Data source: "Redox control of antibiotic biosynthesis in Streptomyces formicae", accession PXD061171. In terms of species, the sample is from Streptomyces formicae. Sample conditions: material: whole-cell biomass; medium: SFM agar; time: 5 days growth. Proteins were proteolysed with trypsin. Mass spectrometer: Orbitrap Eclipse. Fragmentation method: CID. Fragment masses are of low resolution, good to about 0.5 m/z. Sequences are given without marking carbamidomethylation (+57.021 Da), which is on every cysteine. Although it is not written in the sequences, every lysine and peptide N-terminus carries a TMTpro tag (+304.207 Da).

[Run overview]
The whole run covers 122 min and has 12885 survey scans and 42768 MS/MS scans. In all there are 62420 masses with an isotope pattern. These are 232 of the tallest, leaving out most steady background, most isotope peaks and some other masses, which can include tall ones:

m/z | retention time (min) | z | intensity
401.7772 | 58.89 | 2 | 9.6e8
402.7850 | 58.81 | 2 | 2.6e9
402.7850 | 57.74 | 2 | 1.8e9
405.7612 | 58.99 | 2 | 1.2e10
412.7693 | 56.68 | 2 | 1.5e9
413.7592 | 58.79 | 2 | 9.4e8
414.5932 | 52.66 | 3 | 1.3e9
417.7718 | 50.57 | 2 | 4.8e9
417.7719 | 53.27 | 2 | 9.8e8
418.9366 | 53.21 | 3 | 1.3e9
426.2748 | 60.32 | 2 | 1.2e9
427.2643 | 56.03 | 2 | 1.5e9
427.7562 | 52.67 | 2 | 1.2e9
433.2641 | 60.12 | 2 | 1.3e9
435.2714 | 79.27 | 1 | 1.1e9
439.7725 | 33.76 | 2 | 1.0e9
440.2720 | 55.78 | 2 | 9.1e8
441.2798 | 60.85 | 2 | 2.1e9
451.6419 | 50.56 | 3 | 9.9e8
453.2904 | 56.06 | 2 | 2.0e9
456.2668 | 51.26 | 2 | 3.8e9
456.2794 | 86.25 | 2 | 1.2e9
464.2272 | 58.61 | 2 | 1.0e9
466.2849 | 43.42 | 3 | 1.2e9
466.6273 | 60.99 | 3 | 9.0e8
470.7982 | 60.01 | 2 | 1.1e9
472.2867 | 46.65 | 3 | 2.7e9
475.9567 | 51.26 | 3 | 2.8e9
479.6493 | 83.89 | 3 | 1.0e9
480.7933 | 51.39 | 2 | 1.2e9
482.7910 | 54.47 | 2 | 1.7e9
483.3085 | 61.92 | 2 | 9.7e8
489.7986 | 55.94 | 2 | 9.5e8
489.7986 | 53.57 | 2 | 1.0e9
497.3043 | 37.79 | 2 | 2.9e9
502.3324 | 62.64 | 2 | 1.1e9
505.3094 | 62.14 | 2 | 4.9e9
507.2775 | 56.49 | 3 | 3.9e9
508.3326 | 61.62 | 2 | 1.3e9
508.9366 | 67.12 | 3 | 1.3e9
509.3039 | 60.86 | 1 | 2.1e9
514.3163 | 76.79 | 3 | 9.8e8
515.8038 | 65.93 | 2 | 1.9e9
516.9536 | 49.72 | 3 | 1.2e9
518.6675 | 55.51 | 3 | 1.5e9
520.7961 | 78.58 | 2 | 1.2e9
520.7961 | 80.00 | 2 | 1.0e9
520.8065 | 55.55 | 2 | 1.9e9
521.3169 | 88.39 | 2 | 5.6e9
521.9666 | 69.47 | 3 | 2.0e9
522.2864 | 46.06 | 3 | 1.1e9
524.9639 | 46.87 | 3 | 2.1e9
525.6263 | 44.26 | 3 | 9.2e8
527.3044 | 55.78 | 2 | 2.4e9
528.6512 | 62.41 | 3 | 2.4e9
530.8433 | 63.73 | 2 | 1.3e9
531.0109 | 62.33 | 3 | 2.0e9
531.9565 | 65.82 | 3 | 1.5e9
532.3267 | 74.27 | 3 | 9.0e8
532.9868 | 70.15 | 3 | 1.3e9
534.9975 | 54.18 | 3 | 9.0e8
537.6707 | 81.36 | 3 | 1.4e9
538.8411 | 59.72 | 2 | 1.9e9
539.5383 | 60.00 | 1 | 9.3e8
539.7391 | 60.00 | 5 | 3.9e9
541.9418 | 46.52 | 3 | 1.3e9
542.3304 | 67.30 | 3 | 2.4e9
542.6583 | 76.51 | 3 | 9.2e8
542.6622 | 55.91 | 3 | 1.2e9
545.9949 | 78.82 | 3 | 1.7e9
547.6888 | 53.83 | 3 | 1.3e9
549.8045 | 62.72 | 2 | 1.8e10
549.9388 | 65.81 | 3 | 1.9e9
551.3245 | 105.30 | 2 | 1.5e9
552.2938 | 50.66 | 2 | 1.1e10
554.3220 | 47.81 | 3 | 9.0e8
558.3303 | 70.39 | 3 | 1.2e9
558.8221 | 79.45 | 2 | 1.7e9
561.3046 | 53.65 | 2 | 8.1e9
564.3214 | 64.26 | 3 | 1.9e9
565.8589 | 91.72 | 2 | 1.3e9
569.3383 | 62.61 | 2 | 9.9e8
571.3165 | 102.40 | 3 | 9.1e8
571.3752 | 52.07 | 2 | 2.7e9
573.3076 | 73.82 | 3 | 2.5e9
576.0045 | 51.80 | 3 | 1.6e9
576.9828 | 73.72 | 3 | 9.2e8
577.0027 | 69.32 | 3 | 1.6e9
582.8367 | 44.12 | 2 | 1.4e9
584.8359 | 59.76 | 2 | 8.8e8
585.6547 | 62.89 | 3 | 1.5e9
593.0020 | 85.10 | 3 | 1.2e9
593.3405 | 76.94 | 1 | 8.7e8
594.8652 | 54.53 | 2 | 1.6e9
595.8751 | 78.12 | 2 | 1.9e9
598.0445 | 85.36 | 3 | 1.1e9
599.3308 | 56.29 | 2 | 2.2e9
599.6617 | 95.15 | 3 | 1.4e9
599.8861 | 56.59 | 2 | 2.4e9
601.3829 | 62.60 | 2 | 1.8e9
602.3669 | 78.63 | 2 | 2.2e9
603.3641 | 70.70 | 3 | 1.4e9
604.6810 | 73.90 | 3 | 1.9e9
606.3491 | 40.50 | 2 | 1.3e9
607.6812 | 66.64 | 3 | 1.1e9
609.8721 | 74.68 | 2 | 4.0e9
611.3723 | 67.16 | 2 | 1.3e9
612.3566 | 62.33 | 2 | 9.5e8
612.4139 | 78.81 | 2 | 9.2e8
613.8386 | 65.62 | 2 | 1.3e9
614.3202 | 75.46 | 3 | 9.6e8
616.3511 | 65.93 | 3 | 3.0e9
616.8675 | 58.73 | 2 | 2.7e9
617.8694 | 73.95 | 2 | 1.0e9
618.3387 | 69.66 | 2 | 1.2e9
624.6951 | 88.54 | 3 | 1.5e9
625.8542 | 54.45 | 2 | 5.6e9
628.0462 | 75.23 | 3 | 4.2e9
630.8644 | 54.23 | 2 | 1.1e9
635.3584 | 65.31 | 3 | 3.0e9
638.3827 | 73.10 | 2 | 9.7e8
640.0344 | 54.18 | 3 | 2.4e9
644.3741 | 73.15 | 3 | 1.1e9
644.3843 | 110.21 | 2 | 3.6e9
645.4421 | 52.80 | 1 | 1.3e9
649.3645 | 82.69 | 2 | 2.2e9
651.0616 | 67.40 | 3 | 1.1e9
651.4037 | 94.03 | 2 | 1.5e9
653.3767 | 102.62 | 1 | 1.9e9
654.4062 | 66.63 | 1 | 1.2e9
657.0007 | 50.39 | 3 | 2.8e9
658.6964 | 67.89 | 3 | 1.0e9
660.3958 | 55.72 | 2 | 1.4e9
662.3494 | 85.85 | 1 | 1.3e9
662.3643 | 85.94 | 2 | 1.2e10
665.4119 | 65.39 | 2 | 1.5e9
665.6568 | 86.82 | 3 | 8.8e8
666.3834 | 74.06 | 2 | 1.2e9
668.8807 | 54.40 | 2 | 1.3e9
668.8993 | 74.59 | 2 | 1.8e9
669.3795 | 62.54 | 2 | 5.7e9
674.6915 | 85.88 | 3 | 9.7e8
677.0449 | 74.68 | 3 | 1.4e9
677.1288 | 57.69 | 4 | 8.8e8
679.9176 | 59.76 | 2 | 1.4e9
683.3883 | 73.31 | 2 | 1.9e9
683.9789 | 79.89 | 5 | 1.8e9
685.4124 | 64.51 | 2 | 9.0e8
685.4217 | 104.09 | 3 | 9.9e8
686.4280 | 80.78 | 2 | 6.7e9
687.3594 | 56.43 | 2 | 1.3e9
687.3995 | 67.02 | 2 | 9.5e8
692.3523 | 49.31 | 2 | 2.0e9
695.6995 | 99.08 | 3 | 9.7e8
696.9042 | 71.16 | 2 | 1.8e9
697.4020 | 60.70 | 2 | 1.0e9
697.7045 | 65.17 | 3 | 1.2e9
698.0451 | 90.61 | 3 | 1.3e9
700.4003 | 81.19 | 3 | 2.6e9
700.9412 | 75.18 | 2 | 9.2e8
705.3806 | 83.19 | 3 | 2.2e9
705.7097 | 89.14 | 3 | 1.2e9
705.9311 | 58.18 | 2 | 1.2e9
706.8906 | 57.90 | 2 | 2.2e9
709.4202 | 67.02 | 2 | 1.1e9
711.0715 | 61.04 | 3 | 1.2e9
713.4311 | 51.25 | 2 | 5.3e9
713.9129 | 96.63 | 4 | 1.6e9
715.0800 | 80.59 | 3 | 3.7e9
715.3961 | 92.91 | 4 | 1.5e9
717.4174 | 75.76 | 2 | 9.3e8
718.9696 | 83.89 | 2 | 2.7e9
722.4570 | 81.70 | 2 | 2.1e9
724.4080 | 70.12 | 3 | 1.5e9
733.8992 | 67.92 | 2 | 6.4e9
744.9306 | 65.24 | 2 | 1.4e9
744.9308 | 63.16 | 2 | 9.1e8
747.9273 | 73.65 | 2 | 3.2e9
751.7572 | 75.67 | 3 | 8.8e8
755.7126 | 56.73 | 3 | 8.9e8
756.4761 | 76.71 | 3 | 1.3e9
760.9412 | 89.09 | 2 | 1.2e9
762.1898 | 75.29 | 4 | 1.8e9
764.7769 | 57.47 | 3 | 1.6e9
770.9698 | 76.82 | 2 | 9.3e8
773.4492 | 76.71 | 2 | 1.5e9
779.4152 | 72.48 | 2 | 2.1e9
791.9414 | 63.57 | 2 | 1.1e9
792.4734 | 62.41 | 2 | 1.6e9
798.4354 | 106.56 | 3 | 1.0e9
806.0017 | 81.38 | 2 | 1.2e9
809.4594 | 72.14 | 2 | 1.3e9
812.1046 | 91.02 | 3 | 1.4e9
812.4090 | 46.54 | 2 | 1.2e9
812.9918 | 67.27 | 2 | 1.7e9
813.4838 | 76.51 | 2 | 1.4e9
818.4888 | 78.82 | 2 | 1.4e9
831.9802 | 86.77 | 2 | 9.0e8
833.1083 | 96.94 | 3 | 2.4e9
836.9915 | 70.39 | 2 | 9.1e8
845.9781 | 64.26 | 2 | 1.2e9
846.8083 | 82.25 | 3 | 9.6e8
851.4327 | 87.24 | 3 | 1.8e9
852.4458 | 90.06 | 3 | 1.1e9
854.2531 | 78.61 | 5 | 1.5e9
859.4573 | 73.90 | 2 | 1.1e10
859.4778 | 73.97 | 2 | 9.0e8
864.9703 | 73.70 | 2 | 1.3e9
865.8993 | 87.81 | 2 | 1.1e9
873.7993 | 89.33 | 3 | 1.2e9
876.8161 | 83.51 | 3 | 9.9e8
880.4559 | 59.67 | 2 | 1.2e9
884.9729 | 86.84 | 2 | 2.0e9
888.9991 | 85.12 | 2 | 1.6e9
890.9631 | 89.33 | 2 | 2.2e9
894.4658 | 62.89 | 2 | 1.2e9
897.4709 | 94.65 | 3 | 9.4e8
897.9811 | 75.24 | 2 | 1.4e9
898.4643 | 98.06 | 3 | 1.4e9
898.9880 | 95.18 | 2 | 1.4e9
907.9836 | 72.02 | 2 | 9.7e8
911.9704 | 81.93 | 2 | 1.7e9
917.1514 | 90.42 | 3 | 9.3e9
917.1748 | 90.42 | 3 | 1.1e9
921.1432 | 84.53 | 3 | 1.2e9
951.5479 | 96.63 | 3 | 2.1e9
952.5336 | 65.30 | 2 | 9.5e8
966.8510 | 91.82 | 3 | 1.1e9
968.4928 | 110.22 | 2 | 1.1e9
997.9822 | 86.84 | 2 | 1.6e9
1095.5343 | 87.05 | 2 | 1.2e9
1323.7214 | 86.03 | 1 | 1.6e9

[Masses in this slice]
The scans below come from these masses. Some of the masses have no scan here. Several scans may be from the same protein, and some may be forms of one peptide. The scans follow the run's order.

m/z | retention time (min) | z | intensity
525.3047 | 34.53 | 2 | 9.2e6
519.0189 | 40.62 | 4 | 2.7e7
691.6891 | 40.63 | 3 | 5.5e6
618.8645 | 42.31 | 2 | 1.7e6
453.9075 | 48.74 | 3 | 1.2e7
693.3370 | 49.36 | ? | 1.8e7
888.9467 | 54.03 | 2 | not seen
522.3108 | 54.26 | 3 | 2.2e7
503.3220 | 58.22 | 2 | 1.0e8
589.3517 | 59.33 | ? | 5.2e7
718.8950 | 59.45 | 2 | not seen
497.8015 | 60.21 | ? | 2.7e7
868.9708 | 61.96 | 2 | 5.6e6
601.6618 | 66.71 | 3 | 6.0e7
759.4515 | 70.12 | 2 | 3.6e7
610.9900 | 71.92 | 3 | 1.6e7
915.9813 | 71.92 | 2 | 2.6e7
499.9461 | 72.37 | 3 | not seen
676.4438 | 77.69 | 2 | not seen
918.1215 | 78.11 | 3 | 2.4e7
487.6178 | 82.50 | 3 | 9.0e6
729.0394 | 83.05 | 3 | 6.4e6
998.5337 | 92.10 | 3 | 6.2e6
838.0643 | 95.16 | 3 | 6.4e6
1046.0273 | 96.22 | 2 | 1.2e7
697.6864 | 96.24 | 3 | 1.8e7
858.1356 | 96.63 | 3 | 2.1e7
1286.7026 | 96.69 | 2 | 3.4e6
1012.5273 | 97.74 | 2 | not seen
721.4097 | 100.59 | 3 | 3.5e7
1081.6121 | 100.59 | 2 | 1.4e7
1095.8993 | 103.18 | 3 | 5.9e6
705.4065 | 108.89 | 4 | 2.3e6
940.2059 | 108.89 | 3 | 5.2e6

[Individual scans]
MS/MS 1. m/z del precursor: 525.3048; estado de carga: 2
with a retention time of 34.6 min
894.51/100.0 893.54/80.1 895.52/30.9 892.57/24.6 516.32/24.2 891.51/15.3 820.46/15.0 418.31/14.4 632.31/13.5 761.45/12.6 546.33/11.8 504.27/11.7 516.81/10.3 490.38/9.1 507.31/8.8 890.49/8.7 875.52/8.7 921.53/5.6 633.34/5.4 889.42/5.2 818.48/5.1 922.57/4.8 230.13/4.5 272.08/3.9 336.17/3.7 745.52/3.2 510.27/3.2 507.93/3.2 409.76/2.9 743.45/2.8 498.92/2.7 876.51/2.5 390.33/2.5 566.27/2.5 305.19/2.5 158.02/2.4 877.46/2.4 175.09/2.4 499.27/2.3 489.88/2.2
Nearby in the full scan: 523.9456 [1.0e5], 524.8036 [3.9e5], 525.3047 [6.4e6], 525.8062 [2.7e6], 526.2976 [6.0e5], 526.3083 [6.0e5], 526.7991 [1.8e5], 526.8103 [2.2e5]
Possible identities:
* LQSQGGR (0.99)
Protein: Putative tellurium resistance protein (KY5_7943c, A0A291QML5)
Annotated peaks:
precursor-H2O++: 516.32
b1+: 418.31
y6+: 632.31
b4+: 761.45
b2+: 546.33
y5+: 504.27
b6+: 875.52
b5+: 818.48
y3-NH3+: 272.08
b4-H2O+: 743.45
b6+ iso1: 876.51
a1+: 390.33
y1-NH3+: 158.02
y1+: 175.09

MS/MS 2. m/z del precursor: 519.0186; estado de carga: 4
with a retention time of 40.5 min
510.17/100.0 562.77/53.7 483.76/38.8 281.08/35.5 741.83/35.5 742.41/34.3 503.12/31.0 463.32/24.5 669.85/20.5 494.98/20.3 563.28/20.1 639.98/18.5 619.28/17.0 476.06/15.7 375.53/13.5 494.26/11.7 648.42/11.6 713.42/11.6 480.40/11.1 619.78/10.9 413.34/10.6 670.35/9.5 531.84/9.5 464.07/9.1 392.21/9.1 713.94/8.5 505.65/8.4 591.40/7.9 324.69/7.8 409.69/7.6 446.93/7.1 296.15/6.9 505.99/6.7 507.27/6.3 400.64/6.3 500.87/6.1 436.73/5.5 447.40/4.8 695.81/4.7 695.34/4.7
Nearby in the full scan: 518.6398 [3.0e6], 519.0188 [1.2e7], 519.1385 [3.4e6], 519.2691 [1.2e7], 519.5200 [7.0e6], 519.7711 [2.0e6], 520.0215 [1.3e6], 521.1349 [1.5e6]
Possible identities:
* SAQGSTLHDRPGSNWR (0.99)
Protein: Aminotransferase, DegT family (KY5_6967c, A0A291QKK9)
Annotated peaks:
y9++: 562.77
y13++: 741.83
b2+: 463.32
y11++: 669.85
y5+: 619.28
y8++: 494.26
b4+: 648.42
y12++: 713.42
y10++: 619.78
y10+++: 413.34
b1+: 392.21
b3+: 591.40
y7++: 436.73

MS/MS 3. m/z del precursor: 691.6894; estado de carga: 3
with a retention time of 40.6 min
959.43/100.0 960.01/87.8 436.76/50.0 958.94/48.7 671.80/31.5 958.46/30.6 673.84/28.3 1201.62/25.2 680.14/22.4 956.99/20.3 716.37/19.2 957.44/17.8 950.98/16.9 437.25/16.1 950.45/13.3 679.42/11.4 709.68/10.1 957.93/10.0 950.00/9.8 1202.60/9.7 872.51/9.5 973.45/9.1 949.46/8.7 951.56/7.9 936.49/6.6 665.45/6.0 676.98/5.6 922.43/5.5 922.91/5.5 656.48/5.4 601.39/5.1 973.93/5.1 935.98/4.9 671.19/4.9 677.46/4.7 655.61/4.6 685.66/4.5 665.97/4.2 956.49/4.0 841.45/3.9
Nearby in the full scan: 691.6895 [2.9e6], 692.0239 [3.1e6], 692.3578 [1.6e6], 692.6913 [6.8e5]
Possible identities:
* SAQGSTLHDRPGSNWR (0.90)
Protein: Aminotransferase, DegT family (KY5_6967c, A0A291QKK9)
Annotated peaks:
y7++: 436.76
b9+: 1201.62
y6+: 716.37
b15++: 950.45
b10++: 679.42
b9+ iso1: 1202.60
y7+: 872.51
b7+: 949.46
precursor-H2O+++: 685.66
y15++: 841.45

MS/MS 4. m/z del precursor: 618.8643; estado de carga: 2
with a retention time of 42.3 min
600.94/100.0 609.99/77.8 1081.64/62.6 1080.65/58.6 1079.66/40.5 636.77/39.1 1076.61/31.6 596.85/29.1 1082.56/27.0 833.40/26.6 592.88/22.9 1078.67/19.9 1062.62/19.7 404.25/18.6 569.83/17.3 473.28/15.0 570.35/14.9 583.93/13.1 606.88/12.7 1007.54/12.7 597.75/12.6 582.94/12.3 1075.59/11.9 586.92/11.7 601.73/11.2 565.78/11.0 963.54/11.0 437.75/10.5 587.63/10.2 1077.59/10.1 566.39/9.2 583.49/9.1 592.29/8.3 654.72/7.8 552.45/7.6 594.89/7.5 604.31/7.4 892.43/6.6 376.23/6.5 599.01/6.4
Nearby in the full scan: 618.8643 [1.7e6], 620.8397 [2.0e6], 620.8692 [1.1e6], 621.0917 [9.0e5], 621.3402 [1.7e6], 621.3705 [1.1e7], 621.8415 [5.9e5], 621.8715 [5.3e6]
Possible identities:
* VSQTATAVR (0.95)
Protein: Chromosome initiation inhibitor (KY5_6063c, A0A291QH99)
Annotated peaks:
precursor-H2O++: 609.99
y8+: 833.40
b8+: 1062.62
b1+: 404.25
b2-H2O+: 473.28
b7+: 963.54
b6+: 892.43
a1+: 376.23

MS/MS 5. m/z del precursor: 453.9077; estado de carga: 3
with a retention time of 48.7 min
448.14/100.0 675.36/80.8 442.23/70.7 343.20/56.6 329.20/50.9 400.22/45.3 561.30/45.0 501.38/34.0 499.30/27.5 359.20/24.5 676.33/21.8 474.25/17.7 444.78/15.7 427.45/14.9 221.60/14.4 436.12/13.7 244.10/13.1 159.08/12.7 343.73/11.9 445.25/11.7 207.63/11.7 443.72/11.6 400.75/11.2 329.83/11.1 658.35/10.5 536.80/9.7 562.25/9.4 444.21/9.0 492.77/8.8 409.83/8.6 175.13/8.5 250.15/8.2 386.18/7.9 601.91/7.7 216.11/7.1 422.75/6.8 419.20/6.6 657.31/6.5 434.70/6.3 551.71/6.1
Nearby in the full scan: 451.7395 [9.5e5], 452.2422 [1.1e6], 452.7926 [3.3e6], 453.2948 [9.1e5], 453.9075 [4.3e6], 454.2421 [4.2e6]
Possible identities:
* HGWNSDALR (0.99)
Protein: Glycosyl hydrolases family 39 N-terminal catalytic domain-containing protein (KY5_1601c, A0A291Q4J9)
Annotated peaks:
precursor-H2O+++: 448.14
y6+: 675.36
b1+: 442.23
b3++: 343.20
b4++: 400.22
y5+: 561.30
b6++: 501.38
b2+: 499.30
y3+: 359.20
y6+ iso1: 676.33
y4+: 474.25
b1++: 221.60
immonium W: 159.08
b5++: 443.72
y6-NH3+: 658.35
b7++: 536.80
y5+ iso1: 562.25
y1+: 175.13
b2++: 250.15
b5-H2O++: 434.70

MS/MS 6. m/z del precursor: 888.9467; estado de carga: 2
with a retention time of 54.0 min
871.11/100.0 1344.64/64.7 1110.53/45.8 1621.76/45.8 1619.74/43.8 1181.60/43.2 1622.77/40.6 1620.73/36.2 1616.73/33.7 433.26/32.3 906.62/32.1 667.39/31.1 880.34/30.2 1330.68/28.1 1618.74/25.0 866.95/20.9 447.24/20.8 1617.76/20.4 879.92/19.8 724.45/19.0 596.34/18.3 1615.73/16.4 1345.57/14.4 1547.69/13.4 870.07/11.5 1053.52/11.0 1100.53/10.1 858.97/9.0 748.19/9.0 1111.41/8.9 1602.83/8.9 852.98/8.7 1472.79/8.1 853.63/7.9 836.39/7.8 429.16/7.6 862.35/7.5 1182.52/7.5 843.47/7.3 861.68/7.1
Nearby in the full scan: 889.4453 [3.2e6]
Possible identities:
* QYAGFGTATESNAR (0.99)
Protein: Methylmalonyl-CoA mutase (KY5_4988, A0A291QER1)
Annotated peaks:
y13+: 1344.64
y11+: 1110.53
y12+: 1181.60
b1+: 433.26
y9+: 906.62
b3+: 667.39
precursor-H2O++: 880.34
b10+: 1330.68
y4+: 447.24
b4+: 724.45
b2+: 596.34
y13+ iso1: 1345.57
y10+: 1053.52
b8+: 1100.53
y7+: 748.19
y11+ iso1: 1111.41
b13+: 1602.83
b5-H2O+: 853.63
y4-H2O+: 429.16
y12+ iso1: 1182.52
a5+: 843.47

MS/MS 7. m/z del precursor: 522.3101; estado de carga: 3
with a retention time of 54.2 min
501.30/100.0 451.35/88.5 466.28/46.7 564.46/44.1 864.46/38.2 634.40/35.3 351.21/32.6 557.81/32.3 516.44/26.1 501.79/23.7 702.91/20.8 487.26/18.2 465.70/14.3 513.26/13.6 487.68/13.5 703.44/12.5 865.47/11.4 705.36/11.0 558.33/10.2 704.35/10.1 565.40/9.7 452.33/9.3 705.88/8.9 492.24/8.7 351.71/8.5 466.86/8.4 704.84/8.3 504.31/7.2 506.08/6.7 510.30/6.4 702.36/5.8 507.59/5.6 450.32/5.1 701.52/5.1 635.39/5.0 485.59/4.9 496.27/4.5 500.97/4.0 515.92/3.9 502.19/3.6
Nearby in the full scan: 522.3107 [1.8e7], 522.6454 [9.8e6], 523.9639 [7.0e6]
Possible identities:
* TLDTEHIK (0.95)
Protein: Putative heat shock protein (KY5_7554, A0A291QLZ7)
Annotated peaks:
b6++: 501.30
y1+: 451.35
y5++: 466.28
y2+: 564.46
b5+: 864.46
b3+: 634.40
y3++: 351.21
b7++: 557.81
precursor-H2O+++: 516.44
b5+ iso1: 865.47
y2+ iso1: 565.40
y1+ iso1: 452.33
b6-H2O++: 492.24
y3+: 701.52
b3+ iso1: 635.39

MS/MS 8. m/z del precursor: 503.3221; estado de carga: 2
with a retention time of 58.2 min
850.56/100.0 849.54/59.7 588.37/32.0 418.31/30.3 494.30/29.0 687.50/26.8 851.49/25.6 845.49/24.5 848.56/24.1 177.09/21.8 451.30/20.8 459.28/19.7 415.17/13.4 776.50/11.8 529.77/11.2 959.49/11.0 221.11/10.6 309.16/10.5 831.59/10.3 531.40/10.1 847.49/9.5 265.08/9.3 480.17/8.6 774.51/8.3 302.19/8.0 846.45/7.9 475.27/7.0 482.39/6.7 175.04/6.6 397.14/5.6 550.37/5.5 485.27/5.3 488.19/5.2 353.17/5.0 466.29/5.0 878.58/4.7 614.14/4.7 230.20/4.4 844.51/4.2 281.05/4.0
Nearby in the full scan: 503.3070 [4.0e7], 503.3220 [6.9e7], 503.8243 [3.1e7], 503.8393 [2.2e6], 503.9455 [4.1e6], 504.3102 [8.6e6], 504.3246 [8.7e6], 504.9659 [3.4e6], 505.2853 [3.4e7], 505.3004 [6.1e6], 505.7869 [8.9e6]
Possible identities:
* IIGVSGR (0.55)
* LGVLSGR (0.40)
More than one peptide fits the precursor and some of the fragments.
Protein: Aminotransferase, DegT family (KY5_6967c, A0A291QKK9), if the peptide is right
Annotated peaks (best match):
y6+ or b3+: 588.37
y4+ or b1+: 418.31
precursor-H2O++: 494.30
b4+: 687.50
b6+: 831.59
b2+: 531.40
b5+: 774.51
y3-NH3+: 302.19
y5+: 475.27
y1+: 175.04

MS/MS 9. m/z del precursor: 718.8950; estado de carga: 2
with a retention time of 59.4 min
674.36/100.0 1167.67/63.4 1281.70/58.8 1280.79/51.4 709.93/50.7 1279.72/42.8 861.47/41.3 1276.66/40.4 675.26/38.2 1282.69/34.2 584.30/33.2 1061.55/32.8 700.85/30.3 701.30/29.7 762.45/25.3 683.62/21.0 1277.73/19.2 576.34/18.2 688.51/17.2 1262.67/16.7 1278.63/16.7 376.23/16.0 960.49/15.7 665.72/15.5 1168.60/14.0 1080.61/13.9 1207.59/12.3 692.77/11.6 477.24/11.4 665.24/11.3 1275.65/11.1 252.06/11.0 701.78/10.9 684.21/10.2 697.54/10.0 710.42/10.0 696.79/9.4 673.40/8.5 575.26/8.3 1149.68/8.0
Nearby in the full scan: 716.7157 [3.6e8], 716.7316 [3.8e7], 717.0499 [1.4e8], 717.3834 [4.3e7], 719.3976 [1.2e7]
Possible identities:
* ATVGEVCGALR (0.99)
Protein: Methylmalonyl-CoA mutase (KY5_4988, A0A291QER1)
Annotated peaks:
precursor-H2O++: 709.93
y8+ or b6+: 861.47
y10+: 1061.55
b5+: 762.45
b3+ or y5+: 576.34
b10+: 1262.67
b1+: 376.23
y9+: 960.49
b2+: 477.24
b9+: 1149.68

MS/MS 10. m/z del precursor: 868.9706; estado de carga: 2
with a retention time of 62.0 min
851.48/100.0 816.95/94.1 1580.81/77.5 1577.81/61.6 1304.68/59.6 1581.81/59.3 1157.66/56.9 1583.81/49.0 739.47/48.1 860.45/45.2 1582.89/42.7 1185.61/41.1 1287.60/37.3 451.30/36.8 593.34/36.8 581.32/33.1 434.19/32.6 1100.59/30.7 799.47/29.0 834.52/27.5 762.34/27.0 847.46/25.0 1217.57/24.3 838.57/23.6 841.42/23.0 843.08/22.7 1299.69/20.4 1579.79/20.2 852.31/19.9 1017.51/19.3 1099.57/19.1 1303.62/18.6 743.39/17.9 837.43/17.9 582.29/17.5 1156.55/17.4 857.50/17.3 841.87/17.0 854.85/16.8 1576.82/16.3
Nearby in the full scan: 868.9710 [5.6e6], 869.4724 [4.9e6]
Possible identities:
* EFGPGTTYEK (0.90)
Protein: Glycosyl hydrolases family 39 N-terminal catalytic domain-containing protein (KY5_1601c, A0A291Q4J9)
Annotated peaks:
b8+: 1157.66
y1+: 451.30
b2+: 581.32
b1+: 434.19
y7+: 1099.57
y9+: 1303.62
y3+: 743.39
y8+: 1156.55

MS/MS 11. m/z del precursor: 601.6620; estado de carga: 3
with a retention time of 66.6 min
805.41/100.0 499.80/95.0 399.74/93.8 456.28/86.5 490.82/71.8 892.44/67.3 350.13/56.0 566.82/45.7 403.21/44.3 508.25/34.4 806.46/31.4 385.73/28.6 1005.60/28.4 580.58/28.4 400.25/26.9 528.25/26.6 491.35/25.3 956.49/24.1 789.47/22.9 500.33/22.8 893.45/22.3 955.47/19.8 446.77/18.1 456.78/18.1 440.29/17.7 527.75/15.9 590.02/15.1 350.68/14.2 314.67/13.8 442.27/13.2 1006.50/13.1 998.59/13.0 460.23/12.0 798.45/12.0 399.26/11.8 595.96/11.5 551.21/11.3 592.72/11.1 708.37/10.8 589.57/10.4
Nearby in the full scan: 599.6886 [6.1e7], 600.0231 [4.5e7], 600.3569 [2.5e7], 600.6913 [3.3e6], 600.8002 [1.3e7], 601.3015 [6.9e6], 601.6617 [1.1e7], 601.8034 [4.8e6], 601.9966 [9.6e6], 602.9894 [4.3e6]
Possible identities:
* HADAVLSPGAYLER (0.99)
Protein: Trans-aconitate 2-methyltransferase (tam, A0A291QA42)
Annotated peaks:
y7+: 805.41
b7++: 499.80
b5++: 399.74
b6++: 456.28
b7-H2O++: 490.82
y8+: 892.44
b4++: 350.13
y7++: 403.21
y7+ iso1: 806.46
y9+: 1005.60
y8+ iso1: 893.45
y8++: 446.77
b3++: 314.67
b1+: 442.27
y9+ iso1: 1006.50
b7+: 998.59
b5+: 798.45
y3-H2O+: 399.26
precursor-H2O+++: 595.96
y6+: 708.37

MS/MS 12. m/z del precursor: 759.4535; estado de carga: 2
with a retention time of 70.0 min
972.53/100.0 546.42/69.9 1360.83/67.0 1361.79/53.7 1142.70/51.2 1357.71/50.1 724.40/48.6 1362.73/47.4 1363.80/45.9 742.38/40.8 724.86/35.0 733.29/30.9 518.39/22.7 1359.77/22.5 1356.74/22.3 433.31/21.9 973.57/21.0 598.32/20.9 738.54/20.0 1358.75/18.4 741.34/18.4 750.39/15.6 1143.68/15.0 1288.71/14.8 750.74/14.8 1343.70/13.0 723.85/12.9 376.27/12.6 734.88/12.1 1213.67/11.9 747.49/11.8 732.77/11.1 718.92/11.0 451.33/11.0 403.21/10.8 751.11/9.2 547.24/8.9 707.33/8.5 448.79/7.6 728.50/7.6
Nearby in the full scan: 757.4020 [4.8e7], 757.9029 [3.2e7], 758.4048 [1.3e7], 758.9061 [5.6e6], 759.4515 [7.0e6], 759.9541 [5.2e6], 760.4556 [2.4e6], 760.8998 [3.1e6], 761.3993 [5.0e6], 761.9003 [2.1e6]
Possible identities:
* AGLPLSATQLSR (0.75)
* AGLPISATQLSR (0.15)
The I/L forms fit the peaks equally well.
Protein: Nicotinate phosphoribosyltransferase (KY5_3057, A0A291Q9B2)
Annotated peaks (best match):
y9+: 972.53
b3+: 546.42
y11+: 1142.70
a3+: 518.39
b2+: 433.31
y9+ iso1: 973.57
b5-H2O+: 738.54
precursor-H2O++: 750.39
b11+: 1343.70
b1+: 376.27
b3+ iso1: 547.24
a5+: 728.50

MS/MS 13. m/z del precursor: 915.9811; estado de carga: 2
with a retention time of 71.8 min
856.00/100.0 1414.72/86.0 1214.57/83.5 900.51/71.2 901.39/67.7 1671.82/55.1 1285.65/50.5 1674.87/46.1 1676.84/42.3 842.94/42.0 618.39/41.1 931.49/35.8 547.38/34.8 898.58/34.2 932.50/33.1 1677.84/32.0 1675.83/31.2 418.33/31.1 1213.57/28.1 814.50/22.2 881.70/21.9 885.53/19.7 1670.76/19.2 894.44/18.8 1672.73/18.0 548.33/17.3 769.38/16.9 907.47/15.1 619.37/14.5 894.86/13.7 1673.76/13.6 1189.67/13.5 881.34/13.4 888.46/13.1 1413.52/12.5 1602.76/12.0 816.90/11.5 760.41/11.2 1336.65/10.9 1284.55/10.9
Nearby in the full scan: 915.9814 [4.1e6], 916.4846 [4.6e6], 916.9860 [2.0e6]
Possible identities:
* IEAPTDTGVFYGTR (0.90)
Protein: Beta-hexosaminidase (KY5_4963, A0A291QE43)
Annotated peaks:
y8+: 900.51
b3+: 618.39
b6+: 931.49
b2+: 547.38
b1+: 418.33
y11+: 1213.57
b3+ iso1: 619.37
y13+: 1413.52
y12+: 1284.55

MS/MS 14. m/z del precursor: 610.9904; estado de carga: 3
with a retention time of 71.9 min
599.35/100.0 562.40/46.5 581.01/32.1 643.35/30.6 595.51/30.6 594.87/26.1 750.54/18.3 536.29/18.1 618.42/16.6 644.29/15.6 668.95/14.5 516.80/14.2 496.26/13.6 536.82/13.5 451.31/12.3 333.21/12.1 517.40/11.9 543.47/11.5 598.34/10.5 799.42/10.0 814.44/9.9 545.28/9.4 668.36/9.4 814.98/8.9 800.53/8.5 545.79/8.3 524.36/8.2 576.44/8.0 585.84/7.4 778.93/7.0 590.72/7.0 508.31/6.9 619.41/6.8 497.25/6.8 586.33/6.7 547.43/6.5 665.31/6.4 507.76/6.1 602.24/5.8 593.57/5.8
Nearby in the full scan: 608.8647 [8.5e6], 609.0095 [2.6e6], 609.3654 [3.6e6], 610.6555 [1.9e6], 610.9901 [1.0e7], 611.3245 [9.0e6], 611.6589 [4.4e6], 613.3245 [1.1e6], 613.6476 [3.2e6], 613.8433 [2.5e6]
Possible identities:
* IEAPTDTGVFYGTR (0.90)
Protein: Beta-hexosaminidase (KY5_4963, A0A291QE43)
Annotated peaks:
y5+: 643.35
b9++: 594.87
b8-H2O++: 536.29
b3+: 618.42
y5+ iso1: 644.29
b7++: 516.80
y4+: 496.26
y3+: 333.21
y11-H2O++: 598.34
y7+: 799.42
b8++: 545.28
b10++: 668.36
b9-H2O++: 585.84
b3+ iso1: 619.41
b2+: 547.43

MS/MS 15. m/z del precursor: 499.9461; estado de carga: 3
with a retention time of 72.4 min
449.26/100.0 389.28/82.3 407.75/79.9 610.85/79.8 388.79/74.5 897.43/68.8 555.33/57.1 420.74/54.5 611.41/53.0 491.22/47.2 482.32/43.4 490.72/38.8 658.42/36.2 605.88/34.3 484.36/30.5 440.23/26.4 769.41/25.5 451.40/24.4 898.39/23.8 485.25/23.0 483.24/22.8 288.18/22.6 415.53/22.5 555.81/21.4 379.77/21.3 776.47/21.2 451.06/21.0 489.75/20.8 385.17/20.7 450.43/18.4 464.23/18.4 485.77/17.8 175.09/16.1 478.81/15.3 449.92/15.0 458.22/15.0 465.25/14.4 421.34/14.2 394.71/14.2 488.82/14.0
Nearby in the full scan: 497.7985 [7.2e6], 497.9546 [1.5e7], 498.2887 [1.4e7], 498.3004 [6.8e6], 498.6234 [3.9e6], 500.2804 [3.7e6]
Possible identities:
* ADYDAGVLTLR (0.99)
Protein: Putative heat shock protein (KY5_7554, A0A291QLZ7)
Annotated peaks:
b6++: 449.26
y3+: 389.28
b6+: 897.43
b8++: 555.33
b5++: 420.74
b2+: 491.22
y6+: 658.42
b9++: 605.88
y4-H2O+: 484.36
b6-H2O++: 440.23
b4+: 769.41
b6+ iso1: 898.39
y2+: 288.18
b7-H2O++: 489.75
b4++: 385.17
y1+: 175.09

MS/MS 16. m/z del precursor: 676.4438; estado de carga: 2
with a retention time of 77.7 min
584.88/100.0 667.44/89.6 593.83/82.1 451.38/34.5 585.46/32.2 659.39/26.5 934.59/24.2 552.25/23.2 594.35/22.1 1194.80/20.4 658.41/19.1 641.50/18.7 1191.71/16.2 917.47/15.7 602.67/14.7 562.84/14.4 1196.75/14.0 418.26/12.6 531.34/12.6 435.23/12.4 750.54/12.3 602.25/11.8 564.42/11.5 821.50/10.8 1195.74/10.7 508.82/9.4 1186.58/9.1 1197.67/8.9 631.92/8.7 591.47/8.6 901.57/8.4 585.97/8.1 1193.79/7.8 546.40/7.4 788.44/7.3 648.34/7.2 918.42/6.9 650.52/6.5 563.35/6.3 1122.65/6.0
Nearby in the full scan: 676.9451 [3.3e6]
Possible identities:
* LLAGELK (0.99)
Protein: Beta-hexosaminidase (KY5_4963, A0A291QE43)
Annotated peaks:
precursor-H2O++: 667.44
y1+: 451.38
b4+: 659.39
y6+: 934.59
b4-H2O+: 641.50
b1+: 418.26
b2+: 531.34
y4+: 750.54
y2+: 564.42
y5+: 821.50
b6+: 901.57
y2-H2O+: 546.40
b5+: 788.44

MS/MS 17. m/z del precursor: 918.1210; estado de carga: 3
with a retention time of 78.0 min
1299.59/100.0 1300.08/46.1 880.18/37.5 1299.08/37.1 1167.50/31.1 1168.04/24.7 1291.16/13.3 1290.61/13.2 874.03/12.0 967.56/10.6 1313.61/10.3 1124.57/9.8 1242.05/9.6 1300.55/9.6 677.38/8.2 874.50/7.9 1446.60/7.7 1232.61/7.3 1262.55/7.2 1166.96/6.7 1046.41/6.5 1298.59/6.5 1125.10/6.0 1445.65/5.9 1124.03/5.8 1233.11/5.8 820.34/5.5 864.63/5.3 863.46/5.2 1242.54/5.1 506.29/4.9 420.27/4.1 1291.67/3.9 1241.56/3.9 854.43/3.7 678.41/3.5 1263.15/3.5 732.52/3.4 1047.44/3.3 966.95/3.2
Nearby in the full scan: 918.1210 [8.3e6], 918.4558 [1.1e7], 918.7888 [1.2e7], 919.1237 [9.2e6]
Possible identities: unidentified

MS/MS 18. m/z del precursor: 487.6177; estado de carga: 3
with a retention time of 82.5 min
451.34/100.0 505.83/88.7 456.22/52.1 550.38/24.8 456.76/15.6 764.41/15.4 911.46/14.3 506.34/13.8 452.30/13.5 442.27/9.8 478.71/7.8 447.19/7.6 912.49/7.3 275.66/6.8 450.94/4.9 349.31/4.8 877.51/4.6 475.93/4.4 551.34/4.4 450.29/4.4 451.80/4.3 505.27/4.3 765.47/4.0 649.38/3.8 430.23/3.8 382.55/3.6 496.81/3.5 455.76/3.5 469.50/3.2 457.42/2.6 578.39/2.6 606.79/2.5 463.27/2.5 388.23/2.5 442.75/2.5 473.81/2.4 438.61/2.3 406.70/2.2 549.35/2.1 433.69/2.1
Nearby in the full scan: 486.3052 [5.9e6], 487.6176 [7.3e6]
Possible identities:
* SWADFVK (0.99)
Protein: Beta-hexosaminidase (KY5_4963, A0A291QE43)
Annotated peaks:
y1+: 451.34
b6++: 505.83
b5++: 456.22
y2+: 550.38
b4+: 764.41
b5+: 911.46
y5++: 442.27
b5+ iso1: 912.49
y3++: 349.31
y2+ iso1: 551.34
b4+ iso1: 765.47
b3+: 649.38
b6-H2O++: 496.81
b2+: 578.39
y4++: 406.70

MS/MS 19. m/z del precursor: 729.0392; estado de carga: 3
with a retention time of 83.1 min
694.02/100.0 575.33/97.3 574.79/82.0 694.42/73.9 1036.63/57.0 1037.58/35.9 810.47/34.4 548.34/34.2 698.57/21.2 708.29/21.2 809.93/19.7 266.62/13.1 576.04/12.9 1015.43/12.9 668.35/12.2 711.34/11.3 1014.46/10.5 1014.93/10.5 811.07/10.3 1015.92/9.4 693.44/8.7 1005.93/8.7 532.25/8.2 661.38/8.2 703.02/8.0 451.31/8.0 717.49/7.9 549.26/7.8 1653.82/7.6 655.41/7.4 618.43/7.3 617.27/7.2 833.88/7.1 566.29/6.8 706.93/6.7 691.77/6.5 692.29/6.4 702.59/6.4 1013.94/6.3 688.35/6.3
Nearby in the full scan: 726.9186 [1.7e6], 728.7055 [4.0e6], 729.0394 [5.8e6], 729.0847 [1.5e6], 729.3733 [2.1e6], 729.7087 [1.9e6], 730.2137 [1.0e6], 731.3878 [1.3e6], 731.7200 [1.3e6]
Possible identities:
* VDVVFGDPFEAGDGSGRR with an M+1 precursor (0.85)
Protein: 1-acyl-sn-glycerol-3-phosphate acyltransferase (KY5_1656c, A0A291Q5F7)
Annotated peaks:
y11++: 574.79
b7+: 1036.63
b7+ iso1: 1037.58
y5++: 266.62
b17++: 1005.93
y5+: 532.25
b4+: 717.49
b3+: 618.43
y16++: 833.88

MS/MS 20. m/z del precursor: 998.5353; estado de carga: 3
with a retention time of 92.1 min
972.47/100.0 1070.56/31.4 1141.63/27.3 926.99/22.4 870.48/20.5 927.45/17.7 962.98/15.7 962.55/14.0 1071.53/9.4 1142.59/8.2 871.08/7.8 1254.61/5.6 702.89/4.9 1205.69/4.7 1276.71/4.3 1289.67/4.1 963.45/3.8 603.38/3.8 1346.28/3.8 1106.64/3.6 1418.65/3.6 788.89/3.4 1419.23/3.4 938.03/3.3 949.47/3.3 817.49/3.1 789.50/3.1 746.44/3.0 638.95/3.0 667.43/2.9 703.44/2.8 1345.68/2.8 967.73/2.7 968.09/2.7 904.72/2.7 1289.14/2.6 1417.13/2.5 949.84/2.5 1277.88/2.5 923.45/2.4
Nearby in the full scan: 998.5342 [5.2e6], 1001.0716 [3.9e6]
Possible identities:
* AVVQTGFVVAGADGYIAPAEEQVLRE (0.90)
Protein: Putative tellurium resistance protein (KY5_7943c, A0A291QML5)
Annotated peaks:
y9+: 1070.56
y10+: 1141.63
b16++: 926.99
b15++: 870.48
b17++: 962.98
y9+ iso1: 1071.53
y10+ iso1: 1142.59
y11+: 1254.61
b9+: 1205.69
b10+: 1276.71
b8+: 1106.64
b14++: 788.89
b24++: 1345.68
b23++: 1289.14
b10+ iso1: 1277.88

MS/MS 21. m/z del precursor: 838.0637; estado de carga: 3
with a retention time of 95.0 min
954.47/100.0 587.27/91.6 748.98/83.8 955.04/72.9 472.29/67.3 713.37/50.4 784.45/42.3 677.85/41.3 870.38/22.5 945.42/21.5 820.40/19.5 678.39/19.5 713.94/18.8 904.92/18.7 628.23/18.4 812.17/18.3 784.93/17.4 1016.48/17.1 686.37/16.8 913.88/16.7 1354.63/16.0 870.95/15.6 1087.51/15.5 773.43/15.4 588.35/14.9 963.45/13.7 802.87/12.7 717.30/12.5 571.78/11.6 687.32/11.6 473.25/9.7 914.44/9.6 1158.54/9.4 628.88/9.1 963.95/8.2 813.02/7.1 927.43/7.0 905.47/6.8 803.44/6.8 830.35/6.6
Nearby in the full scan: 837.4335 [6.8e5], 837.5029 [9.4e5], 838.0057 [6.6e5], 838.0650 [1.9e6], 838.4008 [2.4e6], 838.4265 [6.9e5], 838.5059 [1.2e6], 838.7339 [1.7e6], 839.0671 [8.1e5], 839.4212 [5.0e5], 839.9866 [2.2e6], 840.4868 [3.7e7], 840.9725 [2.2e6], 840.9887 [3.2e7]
Possible identities:
* DASMAMCALVAAADGSVDPAER (0.90)
Protein: Putative tellurium resistance protein (KY5_7943c, A0A291QML5)
Annotated peaks:
b17-H2O++: 954.47
y5+: 587.27
b12++: 748.98
y4+: 472.29
b11++: 713.37
b13++: 784.45
b15++: 870.38
y9+: 945.42
b16-H2O++: 904.92
y10+: 1016.48
y6+: 686.37
b16++: 913.88
b10+: 1354.63
y11+: 1087.51
y7+: 773.43
y5+ iso1: 588.35
b17++: 963.45
y12+: 1158.54
y9-H2O+: 927.43
y8+: 830.35

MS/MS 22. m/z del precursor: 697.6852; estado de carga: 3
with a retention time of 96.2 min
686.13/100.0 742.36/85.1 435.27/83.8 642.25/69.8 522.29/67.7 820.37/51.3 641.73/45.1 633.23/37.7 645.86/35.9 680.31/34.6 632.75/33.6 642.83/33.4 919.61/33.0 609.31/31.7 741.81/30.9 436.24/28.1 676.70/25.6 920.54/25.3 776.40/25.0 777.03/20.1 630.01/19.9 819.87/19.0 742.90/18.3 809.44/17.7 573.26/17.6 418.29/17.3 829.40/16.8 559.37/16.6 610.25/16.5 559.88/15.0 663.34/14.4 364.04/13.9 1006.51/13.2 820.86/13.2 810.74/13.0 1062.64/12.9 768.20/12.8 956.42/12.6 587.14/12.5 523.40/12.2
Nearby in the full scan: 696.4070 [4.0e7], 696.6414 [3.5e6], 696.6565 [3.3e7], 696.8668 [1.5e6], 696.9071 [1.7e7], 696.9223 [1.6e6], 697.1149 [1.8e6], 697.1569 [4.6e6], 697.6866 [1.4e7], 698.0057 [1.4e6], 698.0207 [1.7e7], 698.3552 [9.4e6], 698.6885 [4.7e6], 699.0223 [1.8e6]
Possible identities:
* LLDCLSEM[+15.9949]LSSSPYR (0.99)
Protein: TetR/AcrR family transcriptional regulator (J4032_33725, A0ABY3WT36)
Annotated peaks:
b10++: 742.36
y3+: 435.27
b8++: 642.25
y4+: 522.29
b5+: 919.61
y5+: 609.31
y3+ iso1: 436.24
b11-H2O++: 776.40
y7+: 809.44
b1+: 418.29
b7-H2O++: 559.37
y5+ iso1: 610.25
b6+: 1006.51
y8+: 956.42
y10++: 587.14
y4+ iso1: 523.40

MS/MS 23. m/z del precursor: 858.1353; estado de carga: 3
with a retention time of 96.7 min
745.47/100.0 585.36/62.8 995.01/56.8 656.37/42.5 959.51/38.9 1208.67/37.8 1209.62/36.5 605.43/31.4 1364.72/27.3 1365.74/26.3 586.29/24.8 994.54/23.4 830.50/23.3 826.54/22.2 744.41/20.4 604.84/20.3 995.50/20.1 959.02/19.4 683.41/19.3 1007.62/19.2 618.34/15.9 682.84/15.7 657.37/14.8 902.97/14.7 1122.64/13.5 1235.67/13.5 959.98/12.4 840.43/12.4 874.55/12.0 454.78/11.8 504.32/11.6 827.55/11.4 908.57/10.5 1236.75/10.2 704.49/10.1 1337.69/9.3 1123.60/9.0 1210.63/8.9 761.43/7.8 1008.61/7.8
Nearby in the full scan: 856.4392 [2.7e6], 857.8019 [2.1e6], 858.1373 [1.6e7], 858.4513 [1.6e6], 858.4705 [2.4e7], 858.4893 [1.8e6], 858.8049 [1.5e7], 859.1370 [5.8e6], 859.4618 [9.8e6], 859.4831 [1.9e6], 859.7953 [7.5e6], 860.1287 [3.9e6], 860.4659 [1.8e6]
Possible identities:
* AGATVGFVDIEPDGLGLAPEALR (0.99)
Protein: Aminotransferase, DegT family (KY5_6967c, A0A291QKK9)
Annotated peaks:
y5+: 585.36
b18++: 995.01
y6+: 656.37
b17++: 959.51
y12+: 1208.67
b11+: 1364.72
b11+ iso1: 1365.74
y5+ iso1: 586.29
y8+: 826.54
y12++: 604.84
b8+: 1007.62
b10++: 618.34
b11++: 682.84
y6+ iso1: 657.37
b16++: 902.97
b9+: 1122.64
b10+: 1235.67
b7++: 454.78
b3+: 504.32
y8+ iso1: 827.55
b7+: 908.57
b10+ iso1: 1236.75
b5+: 704.49
y13+: 1337.69
b9+ iso1: 1123.60
b6+: 761.43
b8+ iso1: 1008.61

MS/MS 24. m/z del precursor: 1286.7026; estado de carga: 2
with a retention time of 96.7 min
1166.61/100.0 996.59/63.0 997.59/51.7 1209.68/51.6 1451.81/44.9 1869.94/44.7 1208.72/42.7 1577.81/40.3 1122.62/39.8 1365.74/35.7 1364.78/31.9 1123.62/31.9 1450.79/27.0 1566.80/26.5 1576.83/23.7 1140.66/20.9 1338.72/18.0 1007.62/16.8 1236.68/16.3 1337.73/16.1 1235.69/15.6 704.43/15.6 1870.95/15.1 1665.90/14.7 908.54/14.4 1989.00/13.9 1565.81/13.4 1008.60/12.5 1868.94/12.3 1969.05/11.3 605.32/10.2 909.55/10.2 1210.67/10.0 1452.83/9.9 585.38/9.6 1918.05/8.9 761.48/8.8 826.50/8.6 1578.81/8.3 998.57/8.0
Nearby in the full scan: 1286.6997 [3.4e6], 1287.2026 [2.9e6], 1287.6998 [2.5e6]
Same neutral mass as scan 23, at another charge and at about the same time. Shared peaks include scan 23's b8+, b9+, b10+, b11+, y5+, y8+, y12+ and y13+.
Possible identities:
* AGATVGFVDIEPDGLGLAPEALR (0.99)
Protein: Aminotransferase, DegT family (KY5_6967c, A0A291QKK9)
Annotated peaks:
y10+: 996.59
y12+: 1208.72
b9+: 1122.62
b11+: 1364.78
b9+ iso1: 1123.62
y14+: 1450.79
b13+: 1576.83
b8+: 1007.62
y13+: 1337.73
b10+: 1235.69
b5+: 704.43
b7+: 908.54
y15+: 1565.81
b8+ iso1: 1008.60
y18+: 1868.94
b4+: 605.32
b7+ iso1: 909.55
y5+: 585.38
b6+: 761.48
y8+: 826.50

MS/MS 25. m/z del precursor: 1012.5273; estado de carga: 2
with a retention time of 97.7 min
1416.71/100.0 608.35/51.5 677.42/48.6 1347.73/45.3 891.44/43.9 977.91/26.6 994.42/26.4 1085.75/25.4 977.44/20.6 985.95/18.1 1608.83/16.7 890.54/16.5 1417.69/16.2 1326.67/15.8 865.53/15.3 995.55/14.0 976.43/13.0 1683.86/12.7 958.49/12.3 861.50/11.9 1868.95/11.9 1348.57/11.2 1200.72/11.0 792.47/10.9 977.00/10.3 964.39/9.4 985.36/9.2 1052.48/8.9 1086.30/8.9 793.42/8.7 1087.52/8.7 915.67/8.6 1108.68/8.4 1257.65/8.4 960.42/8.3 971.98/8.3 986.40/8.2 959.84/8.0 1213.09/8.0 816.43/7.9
Possible identities:
* WADPLEALTDPAVGGAH (0.90)
Protein: Uncharacterized protein (KY5_3913, A0A291QB43)
Annotated peaks:
b10+: 1416.71
y7+: 608.35
b3+: 677.42
y14+: 1347.73
b10+ iso1: 1417.69
b13+: 1683.86
b16+: 1868.95
y14+ iso1: 1348.57
b8+: 1200.72

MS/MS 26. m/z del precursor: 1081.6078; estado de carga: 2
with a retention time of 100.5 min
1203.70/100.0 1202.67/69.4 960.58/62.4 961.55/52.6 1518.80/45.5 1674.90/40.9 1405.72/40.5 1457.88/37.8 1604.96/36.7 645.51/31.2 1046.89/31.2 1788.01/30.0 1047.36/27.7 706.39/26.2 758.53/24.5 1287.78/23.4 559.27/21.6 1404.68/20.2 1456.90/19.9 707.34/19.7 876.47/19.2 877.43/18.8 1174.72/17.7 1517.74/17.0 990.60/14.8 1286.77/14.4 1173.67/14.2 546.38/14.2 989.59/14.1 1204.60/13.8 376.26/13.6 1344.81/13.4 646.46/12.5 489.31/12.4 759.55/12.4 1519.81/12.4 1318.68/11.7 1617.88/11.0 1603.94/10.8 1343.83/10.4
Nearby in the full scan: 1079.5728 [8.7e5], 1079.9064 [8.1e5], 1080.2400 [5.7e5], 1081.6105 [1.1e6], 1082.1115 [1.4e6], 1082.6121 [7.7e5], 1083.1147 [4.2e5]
Possible identities:
* ALGVLSDGGVLGIFPEGTR (0.99)
Protein: 1-acyl-sn-glycerol-3-phosphate acyltransferase (KY5_1656c, A0A291Q5F7)
Annotated peaks:
y12+: 1202.67
b7+: 960.58
b4+: 645.51
y6+: 706.39
b5+: 758.53
y5+: 559.27
y14+: 1404.68
b13+: 1456.90
y8+: 876.47
y15+: 1517.74
b11+: 1286.77
b10+: 1173.67
b3+: 546.38
y9+: 989.59
b1+: 376.26
b4+ iso1: 646.46
b2+: 489.31
b14+: 1603.94
b12+: 1343.83

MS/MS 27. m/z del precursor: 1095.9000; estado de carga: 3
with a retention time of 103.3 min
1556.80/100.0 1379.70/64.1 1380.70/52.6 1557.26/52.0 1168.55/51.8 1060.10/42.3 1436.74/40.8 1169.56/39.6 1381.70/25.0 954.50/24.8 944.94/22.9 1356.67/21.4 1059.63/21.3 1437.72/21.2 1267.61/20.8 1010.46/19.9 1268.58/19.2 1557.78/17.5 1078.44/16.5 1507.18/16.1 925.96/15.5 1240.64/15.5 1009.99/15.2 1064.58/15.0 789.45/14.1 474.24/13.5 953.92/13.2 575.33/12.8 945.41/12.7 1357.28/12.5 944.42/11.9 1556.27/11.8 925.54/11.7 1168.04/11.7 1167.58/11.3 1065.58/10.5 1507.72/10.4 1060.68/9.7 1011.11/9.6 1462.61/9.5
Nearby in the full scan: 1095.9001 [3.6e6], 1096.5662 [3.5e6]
Possible identities:
* DAFQAQVDSLGPGTTLLVDTYDVTEAVR (0.90)
Protein: Nicotinate phosphoribosyltransferase (KY5_3057, A0A291Q9B2)
Annotated peaks:
b10+: 1379.70
y12+: 1380.70
y10+: 1168.55
b11+: 1436.74
y10+ iso1: 1169.56
y12+ iso1: 1381.70
b23++: 1356.67
b18++: 1059.63
b11+ iso1: 1437.72
y11+: 1267.61
y11+ iso1: 1268.58
b26++: 1507.18
y17++: 925.96
b17++: 1009.99
b7+: 1064.58
y7+: 789.45
y4+: 474.24
y18++ or b16++: 953.92
y5+: 575.33
b27++: 1556.27
b20++: 1168.04
b7+ iso1: 1065.58

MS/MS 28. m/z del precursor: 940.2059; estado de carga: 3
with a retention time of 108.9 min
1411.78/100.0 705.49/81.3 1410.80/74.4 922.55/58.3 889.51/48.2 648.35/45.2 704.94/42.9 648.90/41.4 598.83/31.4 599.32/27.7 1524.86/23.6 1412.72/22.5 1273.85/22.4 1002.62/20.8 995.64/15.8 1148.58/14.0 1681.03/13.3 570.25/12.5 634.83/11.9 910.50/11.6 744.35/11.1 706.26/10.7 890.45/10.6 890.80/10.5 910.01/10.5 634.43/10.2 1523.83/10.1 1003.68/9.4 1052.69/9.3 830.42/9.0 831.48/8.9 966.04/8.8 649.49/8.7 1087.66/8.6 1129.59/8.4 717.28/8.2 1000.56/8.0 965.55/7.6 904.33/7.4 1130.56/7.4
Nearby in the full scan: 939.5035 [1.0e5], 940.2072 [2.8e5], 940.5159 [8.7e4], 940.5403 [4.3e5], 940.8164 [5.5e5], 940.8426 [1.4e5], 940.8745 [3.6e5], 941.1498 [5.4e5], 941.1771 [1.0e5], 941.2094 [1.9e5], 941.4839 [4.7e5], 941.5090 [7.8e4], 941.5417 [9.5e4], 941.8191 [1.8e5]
Possible identities:
* VAVLSDIHGVLPALEAVLAEQDVR (0.90)
Protein: Metallophosphoesterase (KY5_3643, A0A291QAE4)
Annotated peaks:
y13+: 1410.80
b6+: 889.51
b10++: 648.35
b11++: 704.94
b9++: 598.83
b7+: 1002.62
b8++: 570.25
b15++: 910.50
b6+ iso1: 890.45
y14+: 1523.83
b7+ iso1: 1003.68
y7+: 830.42
y18++: 966.04
y10+: 1129.59
y6+: 717.28
y9+: 1000.56
y10+ iso1: 1130.56

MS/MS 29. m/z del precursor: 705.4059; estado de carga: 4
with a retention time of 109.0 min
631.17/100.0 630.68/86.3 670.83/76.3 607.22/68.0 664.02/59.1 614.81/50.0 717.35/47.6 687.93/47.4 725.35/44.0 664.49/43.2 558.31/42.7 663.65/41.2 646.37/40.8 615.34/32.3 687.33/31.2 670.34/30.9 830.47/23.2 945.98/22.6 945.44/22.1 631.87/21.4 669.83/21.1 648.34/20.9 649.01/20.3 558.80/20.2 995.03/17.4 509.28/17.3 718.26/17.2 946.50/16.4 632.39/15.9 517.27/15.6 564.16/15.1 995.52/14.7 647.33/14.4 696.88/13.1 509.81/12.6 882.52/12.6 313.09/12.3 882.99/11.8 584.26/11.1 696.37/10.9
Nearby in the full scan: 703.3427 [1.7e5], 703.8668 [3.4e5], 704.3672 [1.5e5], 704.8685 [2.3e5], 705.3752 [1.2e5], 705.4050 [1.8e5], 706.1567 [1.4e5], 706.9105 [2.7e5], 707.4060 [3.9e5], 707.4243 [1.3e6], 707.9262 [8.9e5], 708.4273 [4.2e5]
Possible identities:
* VAVLSDIHGVLPALEAVLAEQDVR (0.90)
Protein: Metallophosphoesterase (KY5_3643, A0A291QAE4)
Annotated peaks:
y6+: 717.35
y5+: 646.37
y7+: 830.47
b16++: 945.98
b10++ or y12-H2O++: 648.34
b17++: 995.03
y6+ iso1: 718.26
y4+: 517.27
y5+ iso1: 647.33
y13-H2O++: 696.88

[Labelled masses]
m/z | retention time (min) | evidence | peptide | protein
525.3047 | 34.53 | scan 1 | LQSQGGR | Putative tellurium resistance protein (A0A291QML5)
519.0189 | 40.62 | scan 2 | SAQGSTLHDRPGSNWR | Aminotransferase, DegT family (A0A291QKK9)
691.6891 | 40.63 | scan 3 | SAQGSTLHDRPGSNWR | Aminotransferase, DegT family (A0A291QKK9)
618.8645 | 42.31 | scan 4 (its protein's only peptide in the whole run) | VSQTATAVR | Chromosome initiation inhibitor (A0A291QH99) (rests on one peptide)
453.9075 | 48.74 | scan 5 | HGWNSDALR | Glycosyl hydrolases family 39 N-terminal catalytic domain-containing protein (A0A291Q4J9)
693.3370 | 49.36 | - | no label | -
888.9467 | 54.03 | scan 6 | QYAGFGTATESNAR | Methylmalonyl-CoA mutase (A0A291QER1)
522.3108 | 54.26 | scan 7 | TLDTEHIK | Putative heat shock protein (A0A291QLZ7)
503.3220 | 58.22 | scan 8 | IIGVSGR (uncertain) | Aminotransferase, DegT family (A0A291QKK9), if the peptide is right
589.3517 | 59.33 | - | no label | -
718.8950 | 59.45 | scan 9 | ATVGEVCGALR | Methylmalonyl-CoA mutase (A0A291QER1)
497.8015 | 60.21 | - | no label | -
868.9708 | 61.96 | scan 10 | EFGPGTTYEK | Glycosyl hydrolases family 39 N-terminal catalytic domain-containing protein (A0A291Q4J9)
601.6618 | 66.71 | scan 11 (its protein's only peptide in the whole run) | HADAVLSPGAYLER | tam (rests on one peptide)
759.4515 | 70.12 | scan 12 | AGLPLSATQLSR (I or L uncertain) | Nicotinate phosphoribosyltransferase (A0A291Q9B2)
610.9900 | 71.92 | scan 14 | IEAPTDTGVFYGTR | Beta-hexosaminidase (A0A291QE43)
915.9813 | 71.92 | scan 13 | IEAPTDTGVFYGTR | Beta-hexosaminidase (A0A291QE43)
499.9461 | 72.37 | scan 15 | ADYDAGVLTLR | Putative heat shock protein (A0A291QLZ7)
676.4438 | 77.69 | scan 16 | LLAGELK | Beta-hexosaminidase (A0A291QE43)
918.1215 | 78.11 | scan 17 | no label | -
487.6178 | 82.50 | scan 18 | SWADFVK | Beta-hexosaminidase (A0A291QE43)
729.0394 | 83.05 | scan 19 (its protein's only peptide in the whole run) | VDVVFGDPFEAGDGSGRR with an M+1 precursor | 1-acyl-sn-glycerol-3-phosphate acyltransferase (A0A291Q5F7) (rests on one peptide)
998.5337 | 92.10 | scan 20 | AVVQTGFVVAGADGYIAPAEEQVLRE | Putative tellurium resistance protein (A0A291QML5)
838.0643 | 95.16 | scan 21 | DASMAMCALVAAADGSVDPAER | Putative tellurium resistance protein (A0A291QML5)
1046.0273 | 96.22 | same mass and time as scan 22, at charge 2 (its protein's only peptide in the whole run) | LLDCLSEM[+15.9949]LSSSPYR | TetR/AcrR family transcriptional regulator (A0ABY3WT36) (rests on one peptide)
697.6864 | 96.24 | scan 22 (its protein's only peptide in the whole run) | LLDCLSEM[+15.9949]LSSSPYR | TetR/AcrR family transcriptional regulator (A0ABY3WT36) (rests on one peptide)
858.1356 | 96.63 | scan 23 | AGATVGFVDIEPDGLGLAPEALR | Aminotransferase, DegT family (A0A291QKK9)
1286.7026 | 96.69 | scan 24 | AGATVGFVDIEPDGLGLAPEALR | Aminotransferase, DegT family (A0A291QKK9)
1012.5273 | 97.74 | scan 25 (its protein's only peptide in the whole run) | WADPLEALTDPAVGGAH | Uncharacterized protein (A0A291QB43) (rests on one peptide)
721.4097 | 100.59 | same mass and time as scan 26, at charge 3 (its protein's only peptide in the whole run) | ALGVLSDGGVLGIFPEGTR | 1-acyl-sn-glycerol-3-phosphate acyltransferase (A0A291Q5F7) (rests on one peptide)
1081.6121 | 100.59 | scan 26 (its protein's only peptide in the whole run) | ALGVLSDGGVLGIFPEGTR | 1-acyl-sn-glycerol-3-phosphate acyltransferase (A0A291Q5F7) (rests on one peptide)
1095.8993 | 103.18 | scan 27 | DAFQAQVDSLGPGTTLLVDTYDVTEAVR | Nicotinate phosphoribosyltransferase (A0A291Q9B2)
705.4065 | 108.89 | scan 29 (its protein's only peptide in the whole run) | VAVLSDIHGVLPALEAVLAEQDVR | Metallophosphoesterase (A0A291QAE4) (rests on one peptide)
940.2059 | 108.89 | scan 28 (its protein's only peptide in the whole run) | VAVLSDIHGVLPALEAVLAEQDVR | Metallophosphoesterase (A0A291QAE4) (rests on one peptide)

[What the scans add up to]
- Scans 1, 20 and 21: 3 peptides of Putative tellurium resistance protein (KY5_7943c, A0A291QML5). These scans cover residues 14-20, 62-83 and 142-167 of its 181 residues.
- Scans 2, 3, 23 and 24: 2 peptides of Aminotransferase, DegT family (KY5_6967c, A0A291QKK9). These scans cover residues 429-451 and 552-567 of its 713 residues. Scan 8 may belong here too.
- Scans 5 and 10: 2 peptides of Glycosyl hydrolases family 39 N-terminal catalytic domain-containing protein (KY5_1601c, A0A291Q4J9). These scans cover residues 4-12 and 414-423 of its 474 residues.
- Scans 6 and 9: 2 peptides of Methylmalonyl-CoA mutase (KY5_4988, A0A291QER1). These scans cover residues 55-68 and 504-514 of its 526 residues.
- Scans 7 and 15: 2 peptides of Putative heat shock protein (KY5_7554, A0A291QLZ7). These scans cover residues 100-118 of its 143 residues.
- Scans 12 and 27: 2 peptides of Nicotinate phosphoribosyltransferase (KY5_3057, A0A291Q9B2). These scans cover residues 227-254 and 428-439 of its 449 residues.
- Scans 13, 14, 16 and 18: 3 peptides of Beta-hexosaminidase (KY5_4963, A0A291QE43). These scans cover residues 101-107, 147-160 and 518-524 of its 530 residues.
- Scans 19 and 26: 2 peptides of 1-acyl-sn-glycerol-3-phosphate acyltransferase (KY5_1656c, A0A291Q5F7). These scans cover residues 112-130 and 179-196 of its 225 residues.